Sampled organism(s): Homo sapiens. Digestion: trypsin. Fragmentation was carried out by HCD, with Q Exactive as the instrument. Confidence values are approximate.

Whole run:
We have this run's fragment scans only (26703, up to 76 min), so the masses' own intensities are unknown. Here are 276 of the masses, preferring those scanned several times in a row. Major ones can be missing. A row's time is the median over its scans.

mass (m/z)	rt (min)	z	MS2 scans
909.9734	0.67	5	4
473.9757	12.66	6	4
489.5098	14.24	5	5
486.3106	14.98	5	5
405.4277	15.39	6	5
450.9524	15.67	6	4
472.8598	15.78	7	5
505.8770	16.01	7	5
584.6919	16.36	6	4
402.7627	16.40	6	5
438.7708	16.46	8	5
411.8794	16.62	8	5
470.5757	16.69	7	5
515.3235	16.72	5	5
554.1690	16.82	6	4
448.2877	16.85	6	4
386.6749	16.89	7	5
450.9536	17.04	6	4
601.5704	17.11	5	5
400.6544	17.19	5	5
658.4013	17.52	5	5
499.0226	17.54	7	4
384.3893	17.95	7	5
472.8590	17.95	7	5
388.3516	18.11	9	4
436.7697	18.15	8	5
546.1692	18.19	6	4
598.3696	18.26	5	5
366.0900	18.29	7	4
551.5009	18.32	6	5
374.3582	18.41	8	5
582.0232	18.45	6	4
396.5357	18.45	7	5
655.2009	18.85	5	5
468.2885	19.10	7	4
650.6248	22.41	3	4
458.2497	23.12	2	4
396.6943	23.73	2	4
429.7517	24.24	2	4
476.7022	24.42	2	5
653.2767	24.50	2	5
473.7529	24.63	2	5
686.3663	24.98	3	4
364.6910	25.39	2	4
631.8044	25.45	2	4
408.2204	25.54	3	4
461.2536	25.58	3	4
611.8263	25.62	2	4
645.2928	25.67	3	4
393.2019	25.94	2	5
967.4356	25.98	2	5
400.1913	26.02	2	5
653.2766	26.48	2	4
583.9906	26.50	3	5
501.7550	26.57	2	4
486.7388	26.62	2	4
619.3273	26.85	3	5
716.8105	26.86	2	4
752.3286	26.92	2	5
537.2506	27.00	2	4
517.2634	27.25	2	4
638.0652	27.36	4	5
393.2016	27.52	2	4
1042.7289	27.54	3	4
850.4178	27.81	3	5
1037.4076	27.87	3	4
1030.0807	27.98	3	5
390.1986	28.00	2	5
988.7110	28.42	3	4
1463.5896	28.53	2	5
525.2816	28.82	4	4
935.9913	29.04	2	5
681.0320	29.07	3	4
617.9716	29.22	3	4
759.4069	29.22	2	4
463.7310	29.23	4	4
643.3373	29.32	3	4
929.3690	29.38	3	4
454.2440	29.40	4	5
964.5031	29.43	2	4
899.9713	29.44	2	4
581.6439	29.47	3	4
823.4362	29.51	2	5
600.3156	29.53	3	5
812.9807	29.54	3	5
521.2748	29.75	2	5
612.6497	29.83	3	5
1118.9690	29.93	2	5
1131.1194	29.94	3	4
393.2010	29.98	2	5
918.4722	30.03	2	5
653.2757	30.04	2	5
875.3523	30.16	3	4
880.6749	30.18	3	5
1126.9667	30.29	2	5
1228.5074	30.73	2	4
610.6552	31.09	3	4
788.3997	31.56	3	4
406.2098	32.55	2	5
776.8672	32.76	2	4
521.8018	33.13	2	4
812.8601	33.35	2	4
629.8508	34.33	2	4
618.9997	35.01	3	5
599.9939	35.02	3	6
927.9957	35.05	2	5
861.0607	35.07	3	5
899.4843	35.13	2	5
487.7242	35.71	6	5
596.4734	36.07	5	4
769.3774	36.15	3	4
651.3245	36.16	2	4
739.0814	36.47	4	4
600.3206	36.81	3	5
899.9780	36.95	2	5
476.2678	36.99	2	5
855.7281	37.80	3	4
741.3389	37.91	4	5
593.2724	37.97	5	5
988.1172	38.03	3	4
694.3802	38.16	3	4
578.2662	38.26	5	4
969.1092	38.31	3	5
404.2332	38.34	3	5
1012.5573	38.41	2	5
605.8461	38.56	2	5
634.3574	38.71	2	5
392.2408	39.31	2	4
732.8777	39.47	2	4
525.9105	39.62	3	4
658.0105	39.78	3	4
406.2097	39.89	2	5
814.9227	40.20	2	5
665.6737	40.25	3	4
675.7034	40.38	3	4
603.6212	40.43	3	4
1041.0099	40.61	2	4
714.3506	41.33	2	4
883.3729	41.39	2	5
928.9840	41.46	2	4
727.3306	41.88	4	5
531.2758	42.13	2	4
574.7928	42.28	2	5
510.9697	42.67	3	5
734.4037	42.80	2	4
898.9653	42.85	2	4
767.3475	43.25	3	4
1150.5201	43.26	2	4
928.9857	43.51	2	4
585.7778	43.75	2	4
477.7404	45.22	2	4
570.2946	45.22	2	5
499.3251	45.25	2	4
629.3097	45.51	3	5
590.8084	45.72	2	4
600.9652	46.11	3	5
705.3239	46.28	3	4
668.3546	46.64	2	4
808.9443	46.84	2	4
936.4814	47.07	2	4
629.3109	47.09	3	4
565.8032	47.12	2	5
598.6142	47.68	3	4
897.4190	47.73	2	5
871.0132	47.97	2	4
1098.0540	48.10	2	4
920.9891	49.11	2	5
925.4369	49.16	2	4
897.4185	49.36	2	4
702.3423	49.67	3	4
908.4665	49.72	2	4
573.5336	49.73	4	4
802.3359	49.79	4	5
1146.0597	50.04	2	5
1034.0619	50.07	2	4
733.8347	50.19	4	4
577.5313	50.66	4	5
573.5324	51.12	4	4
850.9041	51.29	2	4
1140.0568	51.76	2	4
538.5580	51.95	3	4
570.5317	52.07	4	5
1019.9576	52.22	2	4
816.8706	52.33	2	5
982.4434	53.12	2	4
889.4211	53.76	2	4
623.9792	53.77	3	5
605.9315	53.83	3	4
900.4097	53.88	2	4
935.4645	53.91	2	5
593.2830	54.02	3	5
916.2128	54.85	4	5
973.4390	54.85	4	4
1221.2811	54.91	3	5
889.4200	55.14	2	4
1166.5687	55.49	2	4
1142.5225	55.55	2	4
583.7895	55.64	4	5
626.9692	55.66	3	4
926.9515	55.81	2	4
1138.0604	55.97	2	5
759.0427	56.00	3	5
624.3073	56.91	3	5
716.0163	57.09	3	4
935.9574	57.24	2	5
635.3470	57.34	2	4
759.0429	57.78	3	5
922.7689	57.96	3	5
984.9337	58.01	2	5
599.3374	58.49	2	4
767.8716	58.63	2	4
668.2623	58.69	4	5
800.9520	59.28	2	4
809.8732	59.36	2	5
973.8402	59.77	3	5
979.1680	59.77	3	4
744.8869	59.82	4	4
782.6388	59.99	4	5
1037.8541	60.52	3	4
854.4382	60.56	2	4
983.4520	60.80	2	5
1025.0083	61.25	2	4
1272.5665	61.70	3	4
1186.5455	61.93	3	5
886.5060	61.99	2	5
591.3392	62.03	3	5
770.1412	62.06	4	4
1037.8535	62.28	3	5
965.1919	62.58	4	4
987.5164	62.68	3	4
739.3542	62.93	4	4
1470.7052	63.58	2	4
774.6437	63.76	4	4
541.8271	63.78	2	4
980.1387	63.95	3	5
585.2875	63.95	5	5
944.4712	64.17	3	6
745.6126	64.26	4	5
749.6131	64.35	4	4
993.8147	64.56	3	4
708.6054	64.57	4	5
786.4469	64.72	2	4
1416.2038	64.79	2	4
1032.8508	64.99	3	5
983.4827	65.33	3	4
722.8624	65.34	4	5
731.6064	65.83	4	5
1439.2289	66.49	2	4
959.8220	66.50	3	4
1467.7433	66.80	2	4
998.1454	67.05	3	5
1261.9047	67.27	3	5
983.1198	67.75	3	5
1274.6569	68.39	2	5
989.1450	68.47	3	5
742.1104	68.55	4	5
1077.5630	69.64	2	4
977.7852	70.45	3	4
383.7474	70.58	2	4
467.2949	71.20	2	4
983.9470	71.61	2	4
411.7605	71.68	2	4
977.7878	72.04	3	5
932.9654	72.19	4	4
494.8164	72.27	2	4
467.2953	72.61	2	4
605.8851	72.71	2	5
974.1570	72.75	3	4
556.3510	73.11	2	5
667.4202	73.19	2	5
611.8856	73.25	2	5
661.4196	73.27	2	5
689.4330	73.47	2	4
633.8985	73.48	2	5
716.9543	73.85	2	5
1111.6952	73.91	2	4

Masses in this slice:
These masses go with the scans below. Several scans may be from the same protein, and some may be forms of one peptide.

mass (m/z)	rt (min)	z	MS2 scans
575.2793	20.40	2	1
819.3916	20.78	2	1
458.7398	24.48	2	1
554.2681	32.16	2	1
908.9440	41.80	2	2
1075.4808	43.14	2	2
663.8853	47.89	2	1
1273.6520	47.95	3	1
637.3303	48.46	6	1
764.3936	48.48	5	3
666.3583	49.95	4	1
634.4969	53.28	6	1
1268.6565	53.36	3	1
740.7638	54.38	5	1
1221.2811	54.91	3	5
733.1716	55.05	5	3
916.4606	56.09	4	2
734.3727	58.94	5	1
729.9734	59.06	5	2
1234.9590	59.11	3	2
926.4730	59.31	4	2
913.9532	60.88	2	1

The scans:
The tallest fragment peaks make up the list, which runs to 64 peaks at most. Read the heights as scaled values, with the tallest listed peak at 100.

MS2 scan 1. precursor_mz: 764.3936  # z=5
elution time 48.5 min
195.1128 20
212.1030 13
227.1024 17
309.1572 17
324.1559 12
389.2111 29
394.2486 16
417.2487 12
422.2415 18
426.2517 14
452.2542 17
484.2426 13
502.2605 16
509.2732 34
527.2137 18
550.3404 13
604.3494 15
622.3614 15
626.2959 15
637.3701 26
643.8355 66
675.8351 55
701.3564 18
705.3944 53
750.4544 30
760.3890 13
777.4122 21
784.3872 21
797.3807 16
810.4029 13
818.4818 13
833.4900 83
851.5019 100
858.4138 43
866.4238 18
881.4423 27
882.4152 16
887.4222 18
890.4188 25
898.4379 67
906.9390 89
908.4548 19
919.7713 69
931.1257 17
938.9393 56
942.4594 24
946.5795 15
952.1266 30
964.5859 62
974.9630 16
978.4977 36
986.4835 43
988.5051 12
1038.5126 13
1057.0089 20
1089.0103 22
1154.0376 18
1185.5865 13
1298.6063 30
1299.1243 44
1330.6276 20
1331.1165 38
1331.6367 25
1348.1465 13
Assignments: {"195.1128": "PP internal", "212.1030": "PN internal", "227.1024": "PE internal", "309.1572": "PPN internal", "324.1559": "PPE internal", "389.2111": "y(6)²⁺", "417.2487": "b(8)-H2O²⁺", "422.2415": "PPNL internal", "426.2517": "b(8)²⁺", "452.2542": "PPEK internal", "484.2426": "PEKE internal", "502.2605": "y(8)²⁺", "509.2732": "PPNLS internal", "527.2137": "PGEQD internal", "550.3404": "b(5)", "622.3614": "PPNLSI internal", "626.2959": "y(16)³⁺", "637.3701": "b(6)", "643.8355": "y(11)-CH4SO²⁺", "675.8351": "y(11)²⁺", "750.4544": "b(7)", "760.3890": "y(6)-NH3", "777.4122": "y(6)", "797.3807": "y(13)²⁺", "833.4900": "b(8)-H2O", "851.5019": "b(8)", "858.4138": "y(15)-CH4SO²⁺", "887.4222": "y(23)³⁺", "890.4188": "y(15)²⁺", "906.9390": "y(16)-CH4SO²⁺", "919.7713": "y(24)³⁺", "938.9393": "y(16)²⁺", "946.5795": "b(9)-H2O", "952.1266": "y(25)³⁺", "964.5859": "b(9)", "986.4835": "y(8)-NH3", "1057.0089": "y(19)-CH4SO²⁺", "1089.0103": "y(19)²⁺", "1330.6276": "y(23)²⁺"}
Candidate: KPPNLSITIPPPEKETQAPGEQDSM[Oxidation]LPEGFQNRR (90%)
Source protein: Inactive rhomboid protein 2 (RHBDF2, Q6PJF5)

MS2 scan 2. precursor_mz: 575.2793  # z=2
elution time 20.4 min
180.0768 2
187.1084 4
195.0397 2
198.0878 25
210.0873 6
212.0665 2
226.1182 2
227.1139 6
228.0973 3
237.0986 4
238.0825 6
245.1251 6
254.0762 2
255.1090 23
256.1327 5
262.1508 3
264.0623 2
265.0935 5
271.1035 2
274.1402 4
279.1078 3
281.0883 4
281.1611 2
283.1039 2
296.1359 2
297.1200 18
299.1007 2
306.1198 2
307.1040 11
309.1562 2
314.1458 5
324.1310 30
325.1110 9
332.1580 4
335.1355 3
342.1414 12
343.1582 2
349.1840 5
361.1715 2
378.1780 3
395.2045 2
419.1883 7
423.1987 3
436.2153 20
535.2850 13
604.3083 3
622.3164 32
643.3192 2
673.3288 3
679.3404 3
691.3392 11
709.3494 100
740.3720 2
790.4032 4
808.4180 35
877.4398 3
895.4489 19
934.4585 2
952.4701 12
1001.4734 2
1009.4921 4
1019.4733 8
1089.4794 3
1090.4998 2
Assignments: {"180.0768": "b(2)-H2O", "187.1084": "SV internal", "198.0878": "b(2)", "227.1139": "a(3)", "237.0986": "b(3)-H2O", "238.0825": "b(3)-NH3", "245.1251": "y(2)-NH3", "255.1090": "b(3)", "262.1508": "y(2)", "274.1402": "SVS internal", "314.1458": "a(4)", "324.1310": "b(4)-H2O", "325.1110": "b(4)-NH3", "332.1580": "y(3)-NH3", "342.1414": "b(4)", "349.1840": "y(3)", "361.1715": "SVSS internal", "419.1883": "y(4)-NH3", "423.1987": "b(5)-H2O", "436.2153": "y(4)", "535.2850": "y(5)", "604.3083": "y(6)-H2O", "622.3164": "y(6)", "691.3392": "y(7)-H2O", "709.3494": "y(7)", "790.4032": "y(8)-H2O", "808.4180": "y(8)", "877.4398": "y(9)-H2O", "895.4489": "y(9)", "934.4585": "y(10)-H2O", "952.4701": "y(10)", "1009.4921": "y(11)"}
Candidate: [Delta:H(2)C(2)]-NGGSVSSVSSSR (90%)
Source protein: Inactive rhomboid protein 2 (RHBDF2, Q6PJF5)

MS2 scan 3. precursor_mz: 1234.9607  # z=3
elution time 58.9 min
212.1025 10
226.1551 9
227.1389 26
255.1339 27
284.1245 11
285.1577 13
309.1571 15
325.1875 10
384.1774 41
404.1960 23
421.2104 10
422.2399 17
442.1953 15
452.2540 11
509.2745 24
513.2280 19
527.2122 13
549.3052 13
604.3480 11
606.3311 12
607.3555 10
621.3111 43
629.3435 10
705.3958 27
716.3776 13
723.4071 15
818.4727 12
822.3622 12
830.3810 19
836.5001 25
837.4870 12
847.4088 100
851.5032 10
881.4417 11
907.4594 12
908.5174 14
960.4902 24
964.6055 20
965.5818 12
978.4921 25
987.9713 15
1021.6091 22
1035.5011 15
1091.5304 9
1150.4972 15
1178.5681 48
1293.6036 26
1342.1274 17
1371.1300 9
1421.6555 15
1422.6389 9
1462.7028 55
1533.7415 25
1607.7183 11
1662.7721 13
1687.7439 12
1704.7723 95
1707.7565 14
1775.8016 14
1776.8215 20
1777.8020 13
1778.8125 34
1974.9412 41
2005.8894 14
Assignments: none made
Candidate: none found

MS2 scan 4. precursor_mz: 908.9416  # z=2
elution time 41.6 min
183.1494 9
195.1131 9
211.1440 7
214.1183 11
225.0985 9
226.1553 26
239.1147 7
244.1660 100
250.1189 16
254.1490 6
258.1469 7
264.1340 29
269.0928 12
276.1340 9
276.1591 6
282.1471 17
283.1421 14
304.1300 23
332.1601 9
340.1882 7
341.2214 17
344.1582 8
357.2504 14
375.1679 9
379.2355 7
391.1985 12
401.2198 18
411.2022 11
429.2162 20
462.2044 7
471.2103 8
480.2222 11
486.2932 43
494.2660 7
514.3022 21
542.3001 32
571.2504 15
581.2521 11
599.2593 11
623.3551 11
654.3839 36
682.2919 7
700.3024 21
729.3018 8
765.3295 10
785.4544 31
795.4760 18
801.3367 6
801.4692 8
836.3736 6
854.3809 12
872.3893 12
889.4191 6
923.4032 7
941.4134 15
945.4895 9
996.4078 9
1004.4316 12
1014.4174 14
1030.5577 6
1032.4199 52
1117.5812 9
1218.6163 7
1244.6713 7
Assignments: {"226.1553": "y(2)-H2O", "244.1660": "y(2)", "264.1340": "PPS-H2O internal", "282.1471": "PPS internal", "332.1601": "PSF internal", "357.2504": "y(3)", "411.2022": "AHTT internal", "429.2162": "PPSF internal", "462.2044": "b(4)", "542.3001": "PPSFL internal", "581.2521": "b(5)-H2O", "599.2593": "b(5)", "682.2919": "b(6)-H2O", "700.3024": "b(6)", "785.4544": "y(7)", "854.3809": "b(8)-H2O", "872.3893": "b(8)", "945.4895": "y(8)", "1004.4316": "a(9)", "1014.4174": "b(9)-H2O", "1032.4199": "b(9)", "1117.5812": "y(10)", "1218.6163": "y(11)"}
Candidate: TW[Dioxidation]AAHTTAC[Carbamidomethyl]PPSFLPK (85%)
Source protein: Inactive rhomboid protein 2 (RHBDF2, Q6PJF5)

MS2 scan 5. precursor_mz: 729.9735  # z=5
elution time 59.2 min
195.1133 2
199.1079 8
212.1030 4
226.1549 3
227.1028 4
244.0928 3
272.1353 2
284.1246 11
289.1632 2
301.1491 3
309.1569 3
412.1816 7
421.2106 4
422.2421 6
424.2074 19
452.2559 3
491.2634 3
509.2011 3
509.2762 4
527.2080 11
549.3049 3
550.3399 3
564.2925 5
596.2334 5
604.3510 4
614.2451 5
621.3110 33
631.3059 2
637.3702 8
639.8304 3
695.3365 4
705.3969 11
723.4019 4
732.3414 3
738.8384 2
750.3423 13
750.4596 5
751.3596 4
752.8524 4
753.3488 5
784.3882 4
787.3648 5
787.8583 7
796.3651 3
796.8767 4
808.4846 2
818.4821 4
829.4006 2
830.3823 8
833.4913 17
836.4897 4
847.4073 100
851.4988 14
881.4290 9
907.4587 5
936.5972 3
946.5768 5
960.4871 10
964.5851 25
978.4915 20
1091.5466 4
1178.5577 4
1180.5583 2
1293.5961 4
Compared with scan 1, this peptide measures about 172.10 Da lighter. Shared peaks include scan 1's b(5), b(6), b(7), b(8) and b(9).
Assignments: {"195.1133": "PP internal", "199.1079": "PE-CO internal", "212.1030": "PN internal", "226.1549": "b(2)", "227.1028": "PE internal", "244.0928": "QD internal", "272.1353": "y(2)-NH3", "284.1246": "PGE internal", "289.1632": "y(2)", "301.1491": "TQA internal", "309.1569": "PPN internal", "412.1816": "PGEQ internal", "421.2106": "PPPE internal", "422.2421": "PPNL internal", "424.2074": "y(7)²⁺", "509.2762": "PPNLS internal", "527.2080": "PGEQD internal", "549.3049": "PPPEK internal", "550.3399": "b(5)", "564.2925": "y(4)", "614.2451": "PGEQDS internal", "621.3110": "y(5)", "637.3702": "b(6)", "732.3414": "y(6)-H2O", "750.3423": "y(6)", "750.4596": "b(7)", "829.4006": "y(7)-H2O", "830.3823": "y(7)-NH3", "833.4913": "b(8)-H2O", "847.4073": "y(7)", "851.4988": "b(8)", "946.5768": "b(9)-H2O", "960.4871": "y(8)", "964.5851": "b(9)", "1091.5466": "y(9)", "1178.5577": "y(10)", "1293.5961": "y(11)"}
Candidate: KPPNLSITIPPPEKETQAPGEQDSMLPEGFQNR (90%)
Source protein: Inactive rhomboid protein 2 (RHBDF2, Q6PJF5)

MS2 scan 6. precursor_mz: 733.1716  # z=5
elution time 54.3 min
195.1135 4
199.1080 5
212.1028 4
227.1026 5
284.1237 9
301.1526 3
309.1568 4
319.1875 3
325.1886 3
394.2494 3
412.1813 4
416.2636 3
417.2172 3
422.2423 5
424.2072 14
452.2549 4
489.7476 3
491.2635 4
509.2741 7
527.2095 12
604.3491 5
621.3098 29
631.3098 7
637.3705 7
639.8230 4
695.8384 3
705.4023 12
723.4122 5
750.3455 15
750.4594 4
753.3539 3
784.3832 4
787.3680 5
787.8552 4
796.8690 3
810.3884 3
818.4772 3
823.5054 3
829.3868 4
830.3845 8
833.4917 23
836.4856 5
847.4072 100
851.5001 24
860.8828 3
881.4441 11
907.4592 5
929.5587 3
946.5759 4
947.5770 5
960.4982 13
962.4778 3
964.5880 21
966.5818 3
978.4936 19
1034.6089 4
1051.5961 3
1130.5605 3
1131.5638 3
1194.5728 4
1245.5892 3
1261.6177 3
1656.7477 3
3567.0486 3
Compared with scan 5, the neutral mass is about 15.99 Da heavier. Shared peaks include that scan's b(7), b(8), b(9), y(5), y(6), y(7), y(7)²⁺ and y(8). Moved by the same mass: that scan's y(10) to 1194.5728.
Assignments: {"195.1135": "PP internal", "199.1080": "PE-CO internal", "212.1028": "PN internal", "227.1026": "PE internal", "284.1237": "PGE internal", "301.1526": "TQA internal", "309.1568": "PPN internal", "319.1875": "b(6)²⁺", "325.1886": "PNL internal", "412.1813": "PGEQ internal", "417.2172": "y(3)", "422.2423": "PPNL internal", "424.2072": "y(7)²⁺", "452.2549": "PPEK internal", "509.2741": "PPNLS internal", "527.2095": "PGEQD internal", "621.3098": "y(5)", "637.3705": "b(6)", "750.3455": "y(6)", "750.4594": "b(7)", "823.5054": "a(8)", "829.3868": "y(7)-H2O", "830.3845": "y(7)-NH3", "833.4917": "b(8)-H2O", "847.4072": "y(7)", "851.5001": "b(8)", "860.8828": "y(15)²⁺", "946.5759": "b(9)-H2O", "947.5770": "b(9)-H2O 13C", "960.4982": "y(8)", "964.5880": "b(9)", "1130.5605": "y(10)-CH4SO", "1131.5638": "y(10)-CH4SO 13C", "1194.5728": "y(10)", "1245.5892": "y(11)-CH4SO"}
Candidate: KPPNLSITIPPPEKETQAPGEQDSM[Oxidation]LPEGFQNR (90%)
Source protein: Inactive rhomboid protein 2 (RHBDF2, Q6PJF5)

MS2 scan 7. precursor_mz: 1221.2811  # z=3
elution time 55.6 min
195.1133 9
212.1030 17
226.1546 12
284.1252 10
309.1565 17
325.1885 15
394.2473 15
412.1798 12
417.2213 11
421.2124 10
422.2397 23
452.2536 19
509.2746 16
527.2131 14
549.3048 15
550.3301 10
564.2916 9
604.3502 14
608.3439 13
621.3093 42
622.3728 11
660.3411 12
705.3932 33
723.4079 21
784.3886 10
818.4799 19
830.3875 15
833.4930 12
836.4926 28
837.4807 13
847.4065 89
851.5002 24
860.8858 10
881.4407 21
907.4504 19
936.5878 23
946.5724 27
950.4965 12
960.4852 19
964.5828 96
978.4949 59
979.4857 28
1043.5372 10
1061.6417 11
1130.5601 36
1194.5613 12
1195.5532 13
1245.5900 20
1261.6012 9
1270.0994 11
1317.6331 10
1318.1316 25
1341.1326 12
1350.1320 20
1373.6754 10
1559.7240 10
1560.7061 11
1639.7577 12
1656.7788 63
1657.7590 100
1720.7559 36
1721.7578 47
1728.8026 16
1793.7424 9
Same neutral mass as scan 6, in a different charge state. Recurring here: scan 6's b(8), b(9), y(3), y(5), y(7), y(8), y(10) and y(15)²⁺.
Assignments: {"226.1546": "b(2)", "284.1252": "PGE internal", "309.1565": "PPN internal", "325.1885": "PNL internal", "412.1798": "PGEQ internal", "417.2213": "y(3)", "422.2397": "PPNL internal", "452.2536": "PPEK internal", "509.2746": "PPNLS internal", "527.2131": "PGEQD internal", "549.3048": "PPPEK internal", "550.3301": "b(5)", "564.2916": "y(4)", "621.3093": "y(5)", "830.3875": "y(7)-NH3", "833.4930": "b(8)-H2O", "847.4065": "y(7)", "851.5002": "b(8)", "860.8858": "y(15)²⁺", "936.5878": "a(9)", "946.5724": "b(9)-H2O", "960.4852": "y(8)", "964.5828": "b(9)", "1061.6417": "b(10)", "1130.5601": "y(10)-CH4SO", "1194.5613": "y(10)", "1245.5900": "y(11)-CH4SO", "1341.1326": "y(24)-NH3²⁺", "1720.7559": "y(15)", "1721.7578": "y(15) 13C"}
Candidate: KPPNLSITIPPPEKETQAPGEQDSM[Oxidation]LPEGFQNR (90%)
Source protein: Inactive rhomboid protein 2 (RHBDF2, Q6PJF5)

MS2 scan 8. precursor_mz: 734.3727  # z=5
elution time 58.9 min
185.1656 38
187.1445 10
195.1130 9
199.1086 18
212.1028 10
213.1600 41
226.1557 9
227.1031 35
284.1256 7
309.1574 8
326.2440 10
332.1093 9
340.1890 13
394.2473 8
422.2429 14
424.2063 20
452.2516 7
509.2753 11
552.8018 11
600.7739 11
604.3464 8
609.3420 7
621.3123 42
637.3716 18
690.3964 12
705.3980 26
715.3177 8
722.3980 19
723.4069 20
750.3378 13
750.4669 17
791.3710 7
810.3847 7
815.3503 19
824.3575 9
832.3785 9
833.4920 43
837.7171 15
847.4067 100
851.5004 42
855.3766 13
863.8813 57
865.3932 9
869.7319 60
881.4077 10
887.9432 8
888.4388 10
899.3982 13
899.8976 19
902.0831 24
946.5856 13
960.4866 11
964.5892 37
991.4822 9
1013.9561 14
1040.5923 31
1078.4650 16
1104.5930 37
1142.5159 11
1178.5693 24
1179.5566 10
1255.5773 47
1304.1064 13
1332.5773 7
Compared with scan 5, this peptide measures about 22.00 Da heavier. Recurring here: that scan's b(6), b(8), b(9), y(5), y(7), y(7)²⁺, y(8) and y(10).
Assignments: {"195.1130": "PP internal", "199.1086": "PE-CO internal", "212.1028": "PN internal", "226.1557": "b(2)", "227.1031": "PE internal", "284.1256": "PEG internal", "309.1574": "PPN internal", "340.1890": "LPE internal", "422.2429": "PPNL internal", "424.2063": "y(7)²⁺", "452.2516": "PPEK internal", "509.2753": "PPNLS internal", "621.3123": "y(5)", "637.3716": "b(6)", "815.3503": "y(14)²⁺", "833.4920": "b(8)-H2O", "847.4067": "y(7)", "851.5004": "b(8)", "855.3766": "y(15)-NH3²⁺", "863.8813": "y(15)²⁺", "869.7319": "y(23)³⁺", "899.3982": "y(16)²⁺", "899.8976": "y(16)²⁺ 13C", "902.0831": "y(24)³⁺", "946.5856": "b(9)-H2O", "960.4866": "y(8)", "964.5892": "b(9)", "1013.9561": "y(18)²⁺", "1078.4650": "y(19)²⁺", "1142.5159": "y(20)²⁺", "1178.5693": "y(10)", "1255.5773": "y(22)²⁺", "1304.1064": "y(23)²⁺"}
Candidate: KPPNLSITIPPPEKETQAPGEQDSMLPEGFQNR plus a sodium ion in place of a proton (+21.982 Da), site not determined (90%)
Source protein: Inactive rhomboid protein 2 (RHBDF2, Q6PJF5)

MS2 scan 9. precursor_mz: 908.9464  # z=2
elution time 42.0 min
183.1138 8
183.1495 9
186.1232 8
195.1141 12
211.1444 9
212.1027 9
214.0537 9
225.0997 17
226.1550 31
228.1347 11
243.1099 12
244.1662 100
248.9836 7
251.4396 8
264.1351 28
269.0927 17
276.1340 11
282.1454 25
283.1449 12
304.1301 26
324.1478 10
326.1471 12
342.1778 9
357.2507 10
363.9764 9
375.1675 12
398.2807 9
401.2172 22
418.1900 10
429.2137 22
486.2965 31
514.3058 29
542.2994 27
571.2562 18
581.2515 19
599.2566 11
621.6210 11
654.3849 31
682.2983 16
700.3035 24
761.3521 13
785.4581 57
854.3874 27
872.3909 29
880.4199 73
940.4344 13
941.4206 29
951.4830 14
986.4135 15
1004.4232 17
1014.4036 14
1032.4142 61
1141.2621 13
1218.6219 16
Assignments: {"226.1550": "y(2)-H2O", "244.1662": "y(2)", "264.1351": "PPS-H2O internal", "282.1454": "PPS internal", "357.2507": "y(3)", "429.2137": "PPSF internal", "542.2994": "PPSFL internal", "581.2515": "b(5)-H2O", "599.2566": "b(5)", "682.2983": "b(6)-H2O", "700.3035": "b(6)", "785.4581": "y(7)", "854.3874": "b(8)-H2O", "872.3909": "b(8)", "1004.4232": "a(9)", "1014.4036": "b(9)-H2O", "1032.4142": "b(9)", "1218.6219": "y(11)"}
Candidate: TW[Dioxidation]AAHTTAC[Carbamidomethyl]PPSFLPK (35%)
Source protein: Inactive rhomboid protein 2 (RHBDF2, Q6PJF5), if the peptide is right

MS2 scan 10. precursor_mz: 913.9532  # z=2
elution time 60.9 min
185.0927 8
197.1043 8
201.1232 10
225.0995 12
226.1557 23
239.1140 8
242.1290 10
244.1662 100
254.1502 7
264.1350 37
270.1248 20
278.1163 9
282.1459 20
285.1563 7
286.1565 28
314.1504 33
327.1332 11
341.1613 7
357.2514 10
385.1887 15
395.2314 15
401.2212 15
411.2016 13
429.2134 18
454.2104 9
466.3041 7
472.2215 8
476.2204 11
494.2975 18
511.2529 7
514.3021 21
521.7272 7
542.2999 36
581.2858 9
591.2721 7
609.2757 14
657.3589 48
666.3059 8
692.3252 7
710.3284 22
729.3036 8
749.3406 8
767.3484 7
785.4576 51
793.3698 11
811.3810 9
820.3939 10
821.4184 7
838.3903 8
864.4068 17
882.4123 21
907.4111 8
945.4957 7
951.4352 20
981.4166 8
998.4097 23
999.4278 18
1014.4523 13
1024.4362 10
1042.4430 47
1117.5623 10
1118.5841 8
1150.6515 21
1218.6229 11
Assignments: {"226.1557": "y(2)-H2O", "244.1662": "y(2)", "264.1350": "PPS-H2O internal", "282.1459": "PPS internal", "357.2514": "y(3)", "411.2016": "AHTT internal", "429.2134": "PPSF internal", "454.2104": "b(4)-H2O", "472.2215": "b(4)", "521.7272": "b(9)²⁺", "542.2999": "PPSFL internal", "581.2858": "a(5)", "591.2721": "b(5)-H2O", "609.2757": "b(5)", "692.3252": "b(6)-H2O", "710.3284": "b(6)", "785.4576": "y(7)", "793.3698": "b(7)-H2O", "811.3810": "b(7)", "864.4068": "b(8)-H2O", "882.4123": "b(8)", "945.4957": "y(8)", "1014.4523": "a(9)", "1024.4362": "b(9)-H2O", "1042.4430": "b(9)", "1218.6229": "y(11)"}
Candidate: [Acetyl]-TWAAHTTAC[Carbamidomethyl]PPSFLPK (45%)
Source protein: Inactive rhomboid protein 2 (RHBDF2, Q6PJF5), if the peptide is right

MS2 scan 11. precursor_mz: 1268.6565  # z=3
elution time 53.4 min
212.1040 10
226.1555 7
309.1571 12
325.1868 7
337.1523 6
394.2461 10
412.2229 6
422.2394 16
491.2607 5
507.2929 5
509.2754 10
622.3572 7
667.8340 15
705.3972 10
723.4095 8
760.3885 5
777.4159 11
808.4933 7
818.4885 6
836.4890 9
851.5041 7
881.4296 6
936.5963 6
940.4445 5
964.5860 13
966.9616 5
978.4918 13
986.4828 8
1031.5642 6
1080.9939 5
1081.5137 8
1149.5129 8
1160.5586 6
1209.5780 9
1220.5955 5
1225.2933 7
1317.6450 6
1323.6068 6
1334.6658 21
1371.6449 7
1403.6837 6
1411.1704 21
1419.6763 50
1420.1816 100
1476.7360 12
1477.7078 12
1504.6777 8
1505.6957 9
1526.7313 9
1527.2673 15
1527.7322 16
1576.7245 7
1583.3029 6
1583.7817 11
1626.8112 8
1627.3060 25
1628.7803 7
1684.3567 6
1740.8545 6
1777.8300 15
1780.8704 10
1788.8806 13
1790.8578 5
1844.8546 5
Assignments: {"226.1555": "b(2)", "309.1571": "PPN internal", "325.1868": "PNL internal", "412.2229": "PNLS internal", "422.2394": "PPNL internal", "509.2754": "PPNLS internal", "622.3572": "PPNLSI internal", "667.8340": "y(11)²⁺", "760.3885": "y(6)-NH3", "777.4159": "y(6)", "851.5041": "b(8)", "964.5860": "b(9)", "986.4828": "y(8)-NH3", "1080.9939": "y(19)²⁺", "1209.5780": "y(21)²⁺", "1317.6450": "y(11)-NH3", "1334.6658": "y(11)", "1411.1704": "y(25)-NH3²⁺", "1419.6763": "y(25)²⁺", "1420.1816": "y(25)²⁺ 13C", "1526.7313": "y(27)²⁺", "1583.3029": "y(28)²⁺", "1626.8112": "y(29)²⁺", "1627.3060": "y(29)²⁺ 13C", "1788.8806": "y(32)²⁺"}
Candidate: KPPNLSITIPPPEKETQAPGEQDSMLPEGFQNRR with an M+2 precursor (85%)
Source protein: Inactive rhomboid protein 2 (RHBDF2, Q6PJF5)

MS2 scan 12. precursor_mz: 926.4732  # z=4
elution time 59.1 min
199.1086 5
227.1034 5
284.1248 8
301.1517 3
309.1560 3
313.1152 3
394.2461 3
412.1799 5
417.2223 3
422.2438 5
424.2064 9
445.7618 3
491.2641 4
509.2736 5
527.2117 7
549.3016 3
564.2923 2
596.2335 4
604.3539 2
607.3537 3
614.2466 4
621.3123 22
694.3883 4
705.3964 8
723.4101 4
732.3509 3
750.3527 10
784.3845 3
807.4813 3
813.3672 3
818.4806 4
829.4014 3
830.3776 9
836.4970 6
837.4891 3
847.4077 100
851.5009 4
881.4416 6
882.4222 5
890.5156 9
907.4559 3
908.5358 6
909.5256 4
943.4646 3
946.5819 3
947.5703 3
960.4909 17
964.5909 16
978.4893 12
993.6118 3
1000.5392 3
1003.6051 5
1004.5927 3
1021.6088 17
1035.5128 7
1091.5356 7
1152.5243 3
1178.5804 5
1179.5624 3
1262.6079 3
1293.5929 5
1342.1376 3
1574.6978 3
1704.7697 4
Assignments: {"199.1086": "PE-CO internal", "227.1034": "PE internal", "284.1248": "PGE internal", "301.1517": "TQA internal", "309.1560": "PPN internal", "417.2223": "y(3)", "422.2438": "PPNL internal", "424.2064": "y(7)²⁺", "445.7618": "b(8)-H2O²⁺", "509.2736": "PPNLS internal", "527.2117": "PGEQD internal", "549.3016": "PPPEK internal", "564.2923": "y(4)", "607.3537": "b(5)", "614.2466": "PGEQDS internal", "621.3123": "y(5)", "694.3883": "b(6)", "732.3509": "y(6)-H2O", "750.3527": "y(6)", "807.4813": "b(7)", "829.4014": "y(7)-H2O", "830.3776": "y(7)-NH3", "847.4077": "y(7)", "890.5156": "b(8)-H2O", "908.5358": "b(8)", "943.4646": "y(8)-NH3", "960.4909": "y(8)", "993.6118": "a(9)", "1003.6051": "b(9)-H2O", "1004.5927": "b(9)-NH3", "1021.6088": "b(9)", "1091.5356": "y(9)", "1178.5804": "y(10)", "1293.5929": "y(11)", "1704.7697": "y(15)"}
Candidate: [Carbamidomethyl]-KPPNLSITIPPPEKETQAPGEQDSMLPEGFQNR (25%); else K[Carbamidomethyl]PPNLSITIPPPEKETQAPGEQDSMLPEGFQNR (10%)
Localization is not certain.
Source protein: Inactive rhomboid protein 2 (RHBDF2, Q6PJF5), if the peptide is right

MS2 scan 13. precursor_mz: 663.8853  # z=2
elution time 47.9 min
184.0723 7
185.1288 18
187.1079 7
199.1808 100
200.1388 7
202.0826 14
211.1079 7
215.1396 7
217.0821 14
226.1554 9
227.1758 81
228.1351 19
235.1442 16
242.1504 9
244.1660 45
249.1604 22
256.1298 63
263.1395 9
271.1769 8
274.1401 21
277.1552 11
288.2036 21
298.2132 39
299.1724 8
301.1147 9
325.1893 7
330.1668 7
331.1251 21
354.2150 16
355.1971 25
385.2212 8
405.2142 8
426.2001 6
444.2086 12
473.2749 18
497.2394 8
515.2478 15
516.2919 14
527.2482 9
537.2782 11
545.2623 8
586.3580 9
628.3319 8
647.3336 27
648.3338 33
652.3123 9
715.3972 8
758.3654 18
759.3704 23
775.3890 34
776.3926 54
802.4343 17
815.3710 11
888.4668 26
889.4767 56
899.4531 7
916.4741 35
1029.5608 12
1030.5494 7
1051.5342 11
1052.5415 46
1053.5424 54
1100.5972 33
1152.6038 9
Assignments: {"199.1808": "a(2)", "226.1554": "y(2)-H2O", "227.1758": "b(2)", "244.1660": "y(2)", "298.2132": "b(3)", "299.1724": "AIN internal", "330.1668": "SEL internal", "331.1251": "NSE internal", "354.2150": "y(3)-H2O", "355.1971": "y(3)-NH3", "444.2086": "INSE internal", "473.2749": "y(4)", "586.3580": "y(5)", "715.3972": "y(6)", "802.4343": "y(7)", "899.4531": "y(8)-NH3", "916.4741": "y(8)", "1029.5608": "y(9)", "1100.5972": "y(10)"}
Candidate: IIAINSELTQPK (99%)
Source protein: Fatty acyl-CoA reductase 1 (FAR1, Q8WVX9)
Apparently also in the isolation window: SSVYLQMNNLR, 2+, precursor 662.84. Ions: b(3) 274.1401, y(2) 288.2036, y(4) 516.2919, y(5) 647.3336, y(6) 775.3890, y(8) 1051.5342

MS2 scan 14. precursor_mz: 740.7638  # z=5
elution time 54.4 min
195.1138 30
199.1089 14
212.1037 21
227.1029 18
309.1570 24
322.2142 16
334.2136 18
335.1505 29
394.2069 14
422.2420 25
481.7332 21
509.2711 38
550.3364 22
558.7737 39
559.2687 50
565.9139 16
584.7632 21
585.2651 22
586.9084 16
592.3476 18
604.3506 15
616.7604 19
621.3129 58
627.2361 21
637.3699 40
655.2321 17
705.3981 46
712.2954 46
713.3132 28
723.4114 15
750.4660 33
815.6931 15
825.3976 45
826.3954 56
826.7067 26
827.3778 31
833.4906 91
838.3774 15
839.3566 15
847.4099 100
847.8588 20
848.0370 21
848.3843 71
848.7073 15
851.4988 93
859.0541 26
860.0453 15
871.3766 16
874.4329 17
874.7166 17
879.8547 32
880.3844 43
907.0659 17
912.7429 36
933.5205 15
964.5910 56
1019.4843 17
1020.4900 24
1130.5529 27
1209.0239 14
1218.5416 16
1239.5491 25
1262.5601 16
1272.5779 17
Assignments: {"309.1570": "PPN internal", "422.2420": "PPNL internal", "509.2711": "PPNLS internal", "550.3364": "b(5)", "621.3129": "y(5)", "637.3699": "b(6)", "815.6931": "y(21)³⁺", "833.4906": "b(8)-H2O", "847.4099": "y(7)", "848.0370": "y(22)³⁺", "851.4988": "b(8)", "879.8547": "y(15)²⁺", "880.3844": "y(23)³⁺", "912.7429": "y(24)³⁺", "964.5910": "b(9)", "1262.5601": "y(22)-H2O²⁺"}
Candidate: KPPNLSITIPPPEKETQAPGEQDSM[Oxidation]LPEGFQNR + a potassium ion in place of a proton (+37.956 Da) (site open) (35%)
Source protein: Inactive rhomboid protein 2 (RHBDF2, Q6PJF5), if the peptide is right

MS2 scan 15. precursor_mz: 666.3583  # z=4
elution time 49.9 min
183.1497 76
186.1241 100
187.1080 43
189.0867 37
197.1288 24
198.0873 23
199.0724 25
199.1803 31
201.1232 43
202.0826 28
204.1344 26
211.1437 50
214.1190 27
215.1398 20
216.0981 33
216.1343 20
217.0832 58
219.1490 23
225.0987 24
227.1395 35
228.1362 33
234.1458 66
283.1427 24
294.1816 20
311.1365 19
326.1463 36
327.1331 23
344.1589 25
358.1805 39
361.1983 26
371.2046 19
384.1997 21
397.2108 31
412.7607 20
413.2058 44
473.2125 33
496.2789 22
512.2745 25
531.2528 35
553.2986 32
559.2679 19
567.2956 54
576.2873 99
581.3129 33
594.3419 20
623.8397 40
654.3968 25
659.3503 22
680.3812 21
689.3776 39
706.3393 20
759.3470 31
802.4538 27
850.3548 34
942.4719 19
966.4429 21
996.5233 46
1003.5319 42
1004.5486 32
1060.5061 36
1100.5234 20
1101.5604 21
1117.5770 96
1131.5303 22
Assignments: {"371.2046": "y(3)", "567.2956": "b(10)²⁺", "581.3129": "b(5)", "623.8397": "b(11)²⁺", "654.3968": "y(6)", "680.3812": "b(12)²⁺", "996.5233": "b(9)", "1003.5319": "y(8)"}
Candidate: RPNVNLTSNHLLYHYWIAVSHK (90%)
Source protein: Fatty acyl-CoA reductase 1 (FAR1, Q8WVX9)
Apparently also in the isolation window: NVNSNLITWNR, 2+, precursor 665.85. Ions: b(2) 214.1190, y(4) 576.2873, y(5) 689.3776, y(6) 802.4538, y(9) 1117.5770

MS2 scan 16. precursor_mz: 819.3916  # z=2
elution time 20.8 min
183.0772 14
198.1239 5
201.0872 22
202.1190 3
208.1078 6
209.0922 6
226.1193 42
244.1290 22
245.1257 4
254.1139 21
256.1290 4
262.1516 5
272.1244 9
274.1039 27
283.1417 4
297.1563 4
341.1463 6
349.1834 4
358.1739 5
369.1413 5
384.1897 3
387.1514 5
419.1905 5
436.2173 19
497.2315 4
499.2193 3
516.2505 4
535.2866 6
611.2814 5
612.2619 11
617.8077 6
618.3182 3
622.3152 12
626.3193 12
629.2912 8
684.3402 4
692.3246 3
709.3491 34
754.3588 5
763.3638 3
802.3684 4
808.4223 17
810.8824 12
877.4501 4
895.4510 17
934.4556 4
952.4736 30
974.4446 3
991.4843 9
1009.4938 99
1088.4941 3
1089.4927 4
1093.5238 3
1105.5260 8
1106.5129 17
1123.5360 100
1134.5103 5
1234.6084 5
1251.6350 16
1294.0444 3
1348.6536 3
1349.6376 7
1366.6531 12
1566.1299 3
Compared with scan 2, this peptide measures about 488.22 Da heavier. The peaks in common include scan 2's y(4), y(5), y(6), y(7), y(8), y(9), y(10) and y(11).
Assignments: {"183.0772": "b(2)-H2O", "201.0872": "b(2)", "244.1290": "a(3)", "245.1257": "y(2)-NH3", "254.1139": "b(3)-H2O", "262.1516": "y(2)", "272.1244": "b(3)", "274.1039": "SAD internal", "349.1834": "y(3)", "358.1739": "DKN internal", "369.1413": "b(4)-H2O", "387.1514": "b(4)", "419.1905": "y(4)-NH3", "436.2173": "y(4)", "497.2315": "b(5)-H2O", "535.2866": "y(5)", "611.2814": "b(6)-H2O", "612.2619": "b(6)-NH3", "617.8077": "y(13)-NH3²⁺", "622.3152": "y(6)", "626.3193": "y(13)²⁺", "629.2912": "b(6)", "692.3246": "y(7)-NH3", "709.3491": "y(7)", "754.3588": "y(16)-NH3²⁺", "808.4223": "y(8)", "810.8824": "prec-NH3²⁺", "895.4510": "y(9)", "934.4556": "y(10)-H2O", "952.4736": "y(10)", "991.4843": "y(11)-H2O", "1009.4938": "y(11)", "1105.5260": "y(12)-H2O", "1106.5129": "y(12)-NH3", "1123.5360": "y(12)", "1234.6084": "y(13)-NH3", "1251.6350": "y(13)", "1348.6536": "y(14)-H2O", "1349.6376": "y(14)-NH3", "1366.6531": "y(14)"}
Candidate: [Acetyl]-ASADKNGGSVSSVSSSR (99%)
Source protein: Inactive rhomboid protein 2 (RHBDF2, Q6PJF5)

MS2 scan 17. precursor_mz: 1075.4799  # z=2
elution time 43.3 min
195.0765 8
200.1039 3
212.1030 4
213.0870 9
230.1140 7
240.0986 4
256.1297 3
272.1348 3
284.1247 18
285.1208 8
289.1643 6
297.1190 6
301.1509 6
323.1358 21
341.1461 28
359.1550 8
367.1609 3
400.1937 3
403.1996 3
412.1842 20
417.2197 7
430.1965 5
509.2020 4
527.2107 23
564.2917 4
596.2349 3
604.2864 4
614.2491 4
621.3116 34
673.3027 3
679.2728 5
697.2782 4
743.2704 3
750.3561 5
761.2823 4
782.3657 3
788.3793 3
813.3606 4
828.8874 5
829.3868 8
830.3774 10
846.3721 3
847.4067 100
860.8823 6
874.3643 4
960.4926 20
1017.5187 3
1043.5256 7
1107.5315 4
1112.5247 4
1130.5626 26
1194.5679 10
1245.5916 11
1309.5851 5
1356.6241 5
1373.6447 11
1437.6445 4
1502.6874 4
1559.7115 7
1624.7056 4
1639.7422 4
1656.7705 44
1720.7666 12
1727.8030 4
Relative to scan 7, this peptide measures about 1511.88 Da lighter. The peaks in common include scan 7's y(3), y(4), y(5), y(7), y(8), y(10), y(15) and y(15)²⁺.
Assignments: {"200.1039": "QA internal", "212.1030": "TQ-H2O internal", "213.0870": "b(2)-H2O", "230.1140": "TQ internal", "272.1348": "y(2)-NH3", "284.1247": "PGE internal", "289.1643": "y(2)", "301.1509": "TQA internal", "341.1461": "b(3)-H2O", "359.1550": "b(3)", "400.1937": "y(3)-NH3", "412.1842": "b(4)-H2O", "417.2197": "y(3)", "430.1965": "b(4)", "527.2107": "PGEQD internal", "564.2917": "y(4)", "604.2864": "y(5)-NH3", "621.3116": "y(5)", "750.3561": "y(6)", "828.8874": "y(15)-CH4SO²⁺", "829.3868": "y(7)-H2O", "830.3774": "y(7)-NH3", "847.4067": "y(7)", "860.8823": "y(15)²⁺", "960.4926": "y(8)", "1043.5256": "y(9)-CH4SO", "1107.5315": "y(9)", "1130.5626": "y(10)-CH4SO", "1194.5679": "y(10)", "1245.5916": "y(11)-CH4SO", "1309.5851": "y(11)", "1373.6447": "y(12)-CH4SO", "1437.6445": "y(12)", "1502.6874": "y(13)-CH4SO", "1559.7115": "y(14)-CH4SO", "1656.7705": "y(15)-CH4SO", "1720.7666": "y(15)", "1727.8030": "y(16)-CH4SO"}
Candidate: ETQAPGEQDSM[Oxidation]LPEGFQNR (99%)
Source protein: Inactive rhomboid protein 2 (RHBDF2, Q6PJF5)

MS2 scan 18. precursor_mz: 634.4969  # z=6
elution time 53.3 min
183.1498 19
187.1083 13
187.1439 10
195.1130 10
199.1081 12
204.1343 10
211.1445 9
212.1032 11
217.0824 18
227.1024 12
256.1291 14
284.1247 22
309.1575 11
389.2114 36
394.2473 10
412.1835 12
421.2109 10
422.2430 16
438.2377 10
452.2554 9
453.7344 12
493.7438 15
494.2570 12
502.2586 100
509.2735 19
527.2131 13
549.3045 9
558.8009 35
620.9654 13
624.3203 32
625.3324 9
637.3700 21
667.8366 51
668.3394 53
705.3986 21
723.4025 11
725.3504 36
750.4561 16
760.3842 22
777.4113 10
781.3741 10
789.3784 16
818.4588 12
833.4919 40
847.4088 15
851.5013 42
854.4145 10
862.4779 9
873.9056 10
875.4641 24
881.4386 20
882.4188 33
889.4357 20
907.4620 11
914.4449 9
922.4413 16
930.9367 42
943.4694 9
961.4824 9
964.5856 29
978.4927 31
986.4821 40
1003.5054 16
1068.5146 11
Compared with scan 1, this peptide measures about 15.99 Da lighter. Recurring here: that scan's b(6), b(7), b(8), b(9), y(6), y(6)²⁺ and y(8)²⁺. Moved by the same mass, divided by the ion's charge: scan 1's y(11)²⁺ to 667.8366, y(13)²⁺ to 789.3784, y(15)²⁺ to 882.4188, y(16)²⁺ to 930.9367, y(16)³⁺ to 620.9654.
Assignments: {"183.1498": "IP-CO internal", "195.1130": "PP internal", "199.1081": "PE-CO internal", "211.1445": "IP internal", "212.1032": "PN internal", "227.1024": "PE internal", "284.1247": "PGE internal", "309.1575": "PPN internal", "389.2114": "y(6)²⁺", "412.1835": "PGEQ internal", "421.2109": "PPPE internal", "422.2430": "PPNL internal", "452.2554": "PPEK internal", "453.7344": "y(7)²⁺", "493.7438": "y(8)-NH3²⁺", "502.2586": "y(8)²⁺", "509.2735": "PPNLS internal", "527.2131": "PGEQD internal", "549.3045": "PPPEK internal", "558.8009": "y(9)²⁺", "620.9654": "y(16)³⁺", "624.3203": "y(10)²⁺", "637.3700": "b(6)", "667.8366": "y(11)²⁺", "668.3394": "y(11)²⁺ 13C", "725.3504": "y(12)²⁺", "750.4561": "b(7)", "760.3842": "y(6)-NH3", "777.4113": "y(6)", "789.3784": "y(13)²⁺", "833.4919": "b(8)-H2O", "851.5013": "b(8)", "873.9056": "y(15)-NH3²⁺", "882.4188": "y(15)²⁺", "889.4357": "y(7)-NH3", "914.4449": "y(24)³⁺", "930.9367": "y(16)²⁺", "964.5856": "b(9)", "986.4821": "y(8)-NH3", "1003.5054": "y(8)"}
Candidate: KPPNLSITIPPPEKETQAPGEQDSMLPEGFQNRR (90%)
Source protein: Inactive rhomboid protein 2 (RHBDF2, Q6PJF5)

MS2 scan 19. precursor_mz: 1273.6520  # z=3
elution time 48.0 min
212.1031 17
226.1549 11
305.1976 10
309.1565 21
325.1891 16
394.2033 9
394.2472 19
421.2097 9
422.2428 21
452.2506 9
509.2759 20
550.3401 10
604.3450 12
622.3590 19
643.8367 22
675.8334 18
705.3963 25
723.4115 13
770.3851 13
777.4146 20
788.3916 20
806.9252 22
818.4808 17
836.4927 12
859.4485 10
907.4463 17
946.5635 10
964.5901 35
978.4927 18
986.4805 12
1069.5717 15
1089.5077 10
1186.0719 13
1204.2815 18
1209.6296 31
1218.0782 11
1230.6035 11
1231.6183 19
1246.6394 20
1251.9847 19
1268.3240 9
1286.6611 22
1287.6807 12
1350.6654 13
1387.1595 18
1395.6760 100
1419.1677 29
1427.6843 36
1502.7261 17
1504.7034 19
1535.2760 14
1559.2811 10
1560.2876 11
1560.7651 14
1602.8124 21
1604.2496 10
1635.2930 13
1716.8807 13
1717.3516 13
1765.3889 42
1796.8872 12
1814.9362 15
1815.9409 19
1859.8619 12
Assignments: {"226.1549": "b(2)", "305.1976": "b(3)-H2O", "550.3401": "b(5)", "643.8367": "y(11)-CH4SO²⁺", "675.8334": "y(11)²⁺", "777.4146": "y(6)", "946.5635": "b(9)-H2O", "964.5901": "b(9)", "986.4805": "y(8)-NH3", "1251.9847": "prec-CH4SO³⁺", "1286.6611": "y(11)-CH4SO", "1350.6654": "y(11)", "1395.6760": "y(25)-CH4SO²⁺", "1419.1677": "y(25)-NH3²⁺", "1427.6843": "y(25)²⁺", "1796.8872": "y(32)²⁺", "1859.8619": "y(16)-NH3"}
Candidate: KPPNLSITIPPPEKETQAPGEQDSM[Oxidation]LPEGFQNRR with an M+1 precursor (55%)
Source protein: Inactive rhomboid protein 2 (RHBDF2, Q6PJF5), if the peptide is right

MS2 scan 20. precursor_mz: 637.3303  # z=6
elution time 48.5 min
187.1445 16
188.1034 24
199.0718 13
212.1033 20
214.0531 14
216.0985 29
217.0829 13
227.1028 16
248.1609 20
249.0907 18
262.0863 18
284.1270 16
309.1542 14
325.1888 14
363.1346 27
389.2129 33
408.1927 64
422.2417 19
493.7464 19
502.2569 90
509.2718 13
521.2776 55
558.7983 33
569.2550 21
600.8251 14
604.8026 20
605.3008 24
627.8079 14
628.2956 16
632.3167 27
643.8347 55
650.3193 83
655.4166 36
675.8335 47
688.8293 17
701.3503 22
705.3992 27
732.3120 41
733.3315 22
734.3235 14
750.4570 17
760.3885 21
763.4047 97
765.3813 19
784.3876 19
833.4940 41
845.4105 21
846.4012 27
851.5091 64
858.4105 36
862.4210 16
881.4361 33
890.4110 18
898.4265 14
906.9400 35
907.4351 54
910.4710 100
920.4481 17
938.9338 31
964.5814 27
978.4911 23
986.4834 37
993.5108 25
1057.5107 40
Assignments: {"309.1542": "PPN internal", "325.1888": "PNL internal", "389.2129": "y(6)²⁺", "422.2417": "PPNL internal", "493.7464": "y(8)-NH3²⁺", "502.2569": "y(8)²⁺", "509.2718": "PPNLS internal", "558.7983": "y(9)²⁺", "632.3167": "y(10)²⁺", "643.8347": "y(11)-CH4SO²⁺", "675.8335": "y(11)²⁺", "750.4570": "b(7)", "760.3885": "y(6)-NH3", "833.4940": "b(8)-H2O", "858.4105": "y(15)-CH4SO²⁺", "890.4110": "y(15)²⁺", "906.9400": "y(16)-CH4SO²⁺", "907.4351": "y(16)-CH4SO²⁺ 13C", "938.9338": "y(16)²⁺", "964.5814": "b(9)", "986.4834": "y(8)-NH3"}
Candidate: KPPNLSITIPPPEKETQAPGEQDSM[Oxidation]LPEGFQNRR with an M+1 precursor (90%)
Source protein: Inactive rhomboid protein 2 (RHBDF2, Q6PJF5)

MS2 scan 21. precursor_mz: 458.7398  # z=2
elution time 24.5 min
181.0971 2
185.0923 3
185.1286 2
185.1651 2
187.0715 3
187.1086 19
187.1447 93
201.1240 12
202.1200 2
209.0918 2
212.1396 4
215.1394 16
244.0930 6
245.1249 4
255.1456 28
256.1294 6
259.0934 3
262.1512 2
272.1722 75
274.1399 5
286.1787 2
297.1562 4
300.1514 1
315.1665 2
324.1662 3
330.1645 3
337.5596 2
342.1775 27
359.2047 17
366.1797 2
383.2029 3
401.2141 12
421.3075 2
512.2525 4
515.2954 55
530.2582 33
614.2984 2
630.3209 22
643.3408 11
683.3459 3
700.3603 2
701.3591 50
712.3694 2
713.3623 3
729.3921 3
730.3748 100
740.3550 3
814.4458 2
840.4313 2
Assignments: {"187.1086": "b(2)", "201.1240": "SL internal", "255.1456": "y(2)-NH3", "256.1294": "b(3)-H2O", "259.0934": "Q[Deamidated]E internal", "272.1722": "y(2)", "274.1399": "b(3)", "330.1645": "SLQ[Deamidated] internal", "383.2029": "y(3)-H2O", "401.2141": "y(3)", "512.2525": "y(4)-H2O", "530.2582": "y(4)", "643.3408": "y(5)", "712.3694": "y(6)-H2O", "730.3748": "y(6)"}
Candidate: SVSLQ[Deamidated]EPR (99%)
Source protein: Inactive rhomboid protein 2 (RHBDF2, Q6PJF5)

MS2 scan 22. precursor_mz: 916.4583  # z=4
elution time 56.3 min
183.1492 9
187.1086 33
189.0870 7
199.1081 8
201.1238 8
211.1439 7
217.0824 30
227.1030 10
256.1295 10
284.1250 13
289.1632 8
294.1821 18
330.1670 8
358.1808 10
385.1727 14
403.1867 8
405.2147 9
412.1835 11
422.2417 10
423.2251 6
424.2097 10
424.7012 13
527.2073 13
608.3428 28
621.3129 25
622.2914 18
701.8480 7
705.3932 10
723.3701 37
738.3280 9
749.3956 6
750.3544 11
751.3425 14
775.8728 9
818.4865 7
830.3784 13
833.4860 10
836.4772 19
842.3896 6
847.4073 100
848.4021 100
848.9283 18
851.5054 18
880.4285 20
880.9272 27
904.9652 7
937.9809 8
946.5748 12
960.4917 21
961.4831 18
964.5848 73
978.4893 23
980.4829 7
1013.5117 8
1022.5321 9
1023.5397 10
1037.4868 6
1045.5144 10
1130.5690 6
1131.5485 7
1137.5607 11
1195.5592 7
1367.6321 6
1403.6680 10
Assignments: {"284.1250": "PGE internal", "289.1632": "y(2)", "358.1808": "M[Oxidation]LP internal", "412.1835": "PGEQ internal", "422.2417": "PPNL internal", "424.2097": "y(7)²⁺", "527.2073": "PGEQD internal", "621.3129": "y(5)", "750.3544": "y(6)", "830.3784": "y(7)-NH3", "833.4860": "b(8)-H2O", "847.4073": "y(7)", "851.5054": "b(8)", "946.5748": "b(9)-H2O", "960.4917": "y(8)", "964.5848": "b(9)", "1130.5690": "y(10)-CH4SO"}
Candidate: KPPNLSITIPPPEKETQ[Deamidated]APGEQDSM[Oxidation]LPEGFQNR (15%); else KPPNLSITIPPPEKETQAPGEQ[Deamidated]DSM[Oxidation]LPEGFQNR (15%); else KPPNLSITIPPPEKETQAPGEQDSM[Oxidation]LPEGFQNR with an M+1 precursor (10%); else KPPNLSITIPPPEKETQ[Deamidated]AP[Oxidation]GEQDSMLPEGFQNR (5%)
Source protein: Inactive rhomboid protein 2 (RHBDF2, Q6PJF5), if the peptide is right

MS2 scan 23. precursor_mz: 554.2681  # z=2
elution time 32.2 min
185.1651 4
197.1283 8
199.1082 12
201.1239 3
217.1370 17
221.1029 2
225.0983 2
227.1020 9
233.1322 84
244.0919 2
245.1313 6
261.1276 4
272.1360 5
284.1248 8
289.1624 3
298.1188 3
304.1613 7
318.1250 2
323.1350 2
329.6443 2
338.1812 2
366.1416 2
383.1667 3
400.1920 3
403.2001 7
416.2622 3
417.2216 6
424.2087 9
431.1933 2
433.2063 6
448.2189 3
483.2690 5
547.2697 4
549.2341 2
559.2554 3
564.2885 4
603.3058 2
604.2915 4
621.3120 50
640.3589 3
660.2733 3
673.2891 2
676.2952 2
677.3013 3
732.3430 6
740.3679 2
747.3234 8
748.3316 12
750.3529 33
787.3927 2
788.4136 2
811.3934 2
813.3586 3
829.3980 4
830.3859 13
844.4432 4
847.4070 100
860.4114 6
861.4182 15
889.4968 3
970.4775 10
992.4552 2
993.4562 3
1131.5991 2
Against scan 17, the neutral mass is about 1042.42 Da lighter. Recurring here: that scan's y(2), y(3), y(4), y(5), y(6) and y(7).
Assignments: {"197.1283": "b(2)-CH4SO", "199.1082": "PE-CO internal", "227.1020": "PE internal", "233.1322": "a(2)", "261.1276": "b(2)", "272.1360": "y(2)-NH3", "284.1248": "PEG internal", "289.1624": "y(2)", "400.1920": "y(3)-NH3", "417.2216": "y(3)", "424.2087": "y(7)²⁺", "431.1933": "PEGF internal", "559.2554": "PEGFQ internal", "564.2885": "y(4)", "621.3120": "y(5)", "732.3430": "y(6)-H2O", "750.3529": "y(6)", "829.3980": "y(7)-H2O", "830.3859": "y(7)-NH3", "847.4070": "y(7)"}
Candidate: M[Oxidation]LPEGFQNR (99%)
Source protein: Inactive rhomboid protein 2 (RHBDF2, Q6PJF5)

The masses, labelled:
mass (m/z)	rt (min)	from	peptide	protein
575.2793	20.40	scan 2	[Delta:H(2)C(2)]-NGGSVSSVSSSR	RHBDF2
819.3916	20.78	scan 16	[Acetyl]-ASADKNGGSVSSVSSSR	RHBDF2
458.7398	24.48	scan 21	SVSLQ[Deamidated]EPR	RHBDF2
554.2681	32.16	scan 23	M[Oxidation]LPEGFQNR	RHBDF2
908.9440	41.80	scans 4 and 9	TW[Dioxidation]AAHTTAC[Carbamidomethyl]PPSFLPK	RHBDF2
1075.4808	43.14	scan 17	ETQAPGEQDSM[Oxidation]LPEGFQNR	RHBDF2
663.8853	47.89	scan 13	IIAINSELTQPK	FAR1
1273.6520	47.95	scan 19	KPPNLSITIPPPEKETQAPGEQDSM[Oxidation]LPEGFQNRR with an M+1 precursor (uncertain)	RHBDF2, if the peptide is right
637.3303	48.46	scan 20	KPPNLSITIPPPEKETQAPGEQDSM[Oxidation]LPEGFQNRR with an M+1 precursor	RHBDF2
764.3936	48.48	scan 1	KPPNLSITIPPPEKETQAPGEQDSM[Oxidation]LPEGFQNRR	RHBDF2
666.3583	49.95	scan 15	RPNVNLTSNHLLYHYWIAVSHK	FAR1
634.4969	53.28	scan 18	KPPNLSITIPPPEKETQAPGEQDSMLPEGFQNRR	RHBDF2
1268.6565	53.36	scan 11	KPPNLSITIPPPEKETQAPGEQDSMLPEGFQNRR with an M+2 precursor	RHBDF2
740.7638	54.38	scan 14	KPPNLSITIPPPEKETQAPGEQDSM[Oxidation]LPEGFQNR plus a potassium ion in place of a proton (+37.956 Da), site not determined (only a guess)	RHBDF2, if the peptide is right
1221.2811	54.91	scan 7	KPPNLSITIPPPEKETQAPGEQDSM[Oxidation]LPEGFQNR	RHBDF2
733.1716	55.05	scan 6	KPPNLSITIPPPEKETQAPGEQDSM[Oxidation]LPEGFQNR	RHBDF2
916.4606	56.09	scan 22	KPPNLSITIPPPEKETQ[Deamidated]APGEQDSM[Oxidation]LPEGFQNR (only a guess)	RHBDF2, if the peptide is right
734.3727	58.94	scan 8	KPPNLSITIPPPEKETQAPGEQDSMLPEGFQNR, carrying a sodium ion in place of a proton (+21.982 Da) at an undetermined site	RHBDF2
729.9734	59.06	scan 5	KPPNLSITIPPPEKETQAPGEQDSMLPEGFQNR	RHBDF2
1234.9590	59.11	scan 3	unlabelled	-
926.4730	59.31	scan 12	[Carbamidomethyl]-KPPNLSITIPPPEKETQAPGEQDSMLPEGFQNR (only a guess)	RHBDF2, if the peptide is right
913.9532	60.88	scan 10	[Acetyl]-TWAAHTTAC[Carbamidomethyl]PPSFLPK (only a guess)	RHBDF2, if the peptide is right

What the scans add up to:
- Scans 1, 2, 4, 5, 6, 7, 8, 11, 16, 17, 18, 20, 21 and 23: 8 peptides of Inactive rhomboid protein 2 (RHBDF2, Q6PJF5). These scans cover residues 2-18, 23-56, 64-79 and 88-95 of its 856 residues. Scans 9, 10, 12, 14, 19 and 22 may belong here too.
- Scans 13 and 15: 2 peptides of Fatty acyl-CoA reductase 1 (FAR1, Q8WVX9). These scans cover residues 79-90 and 337-358 of its 515 residues.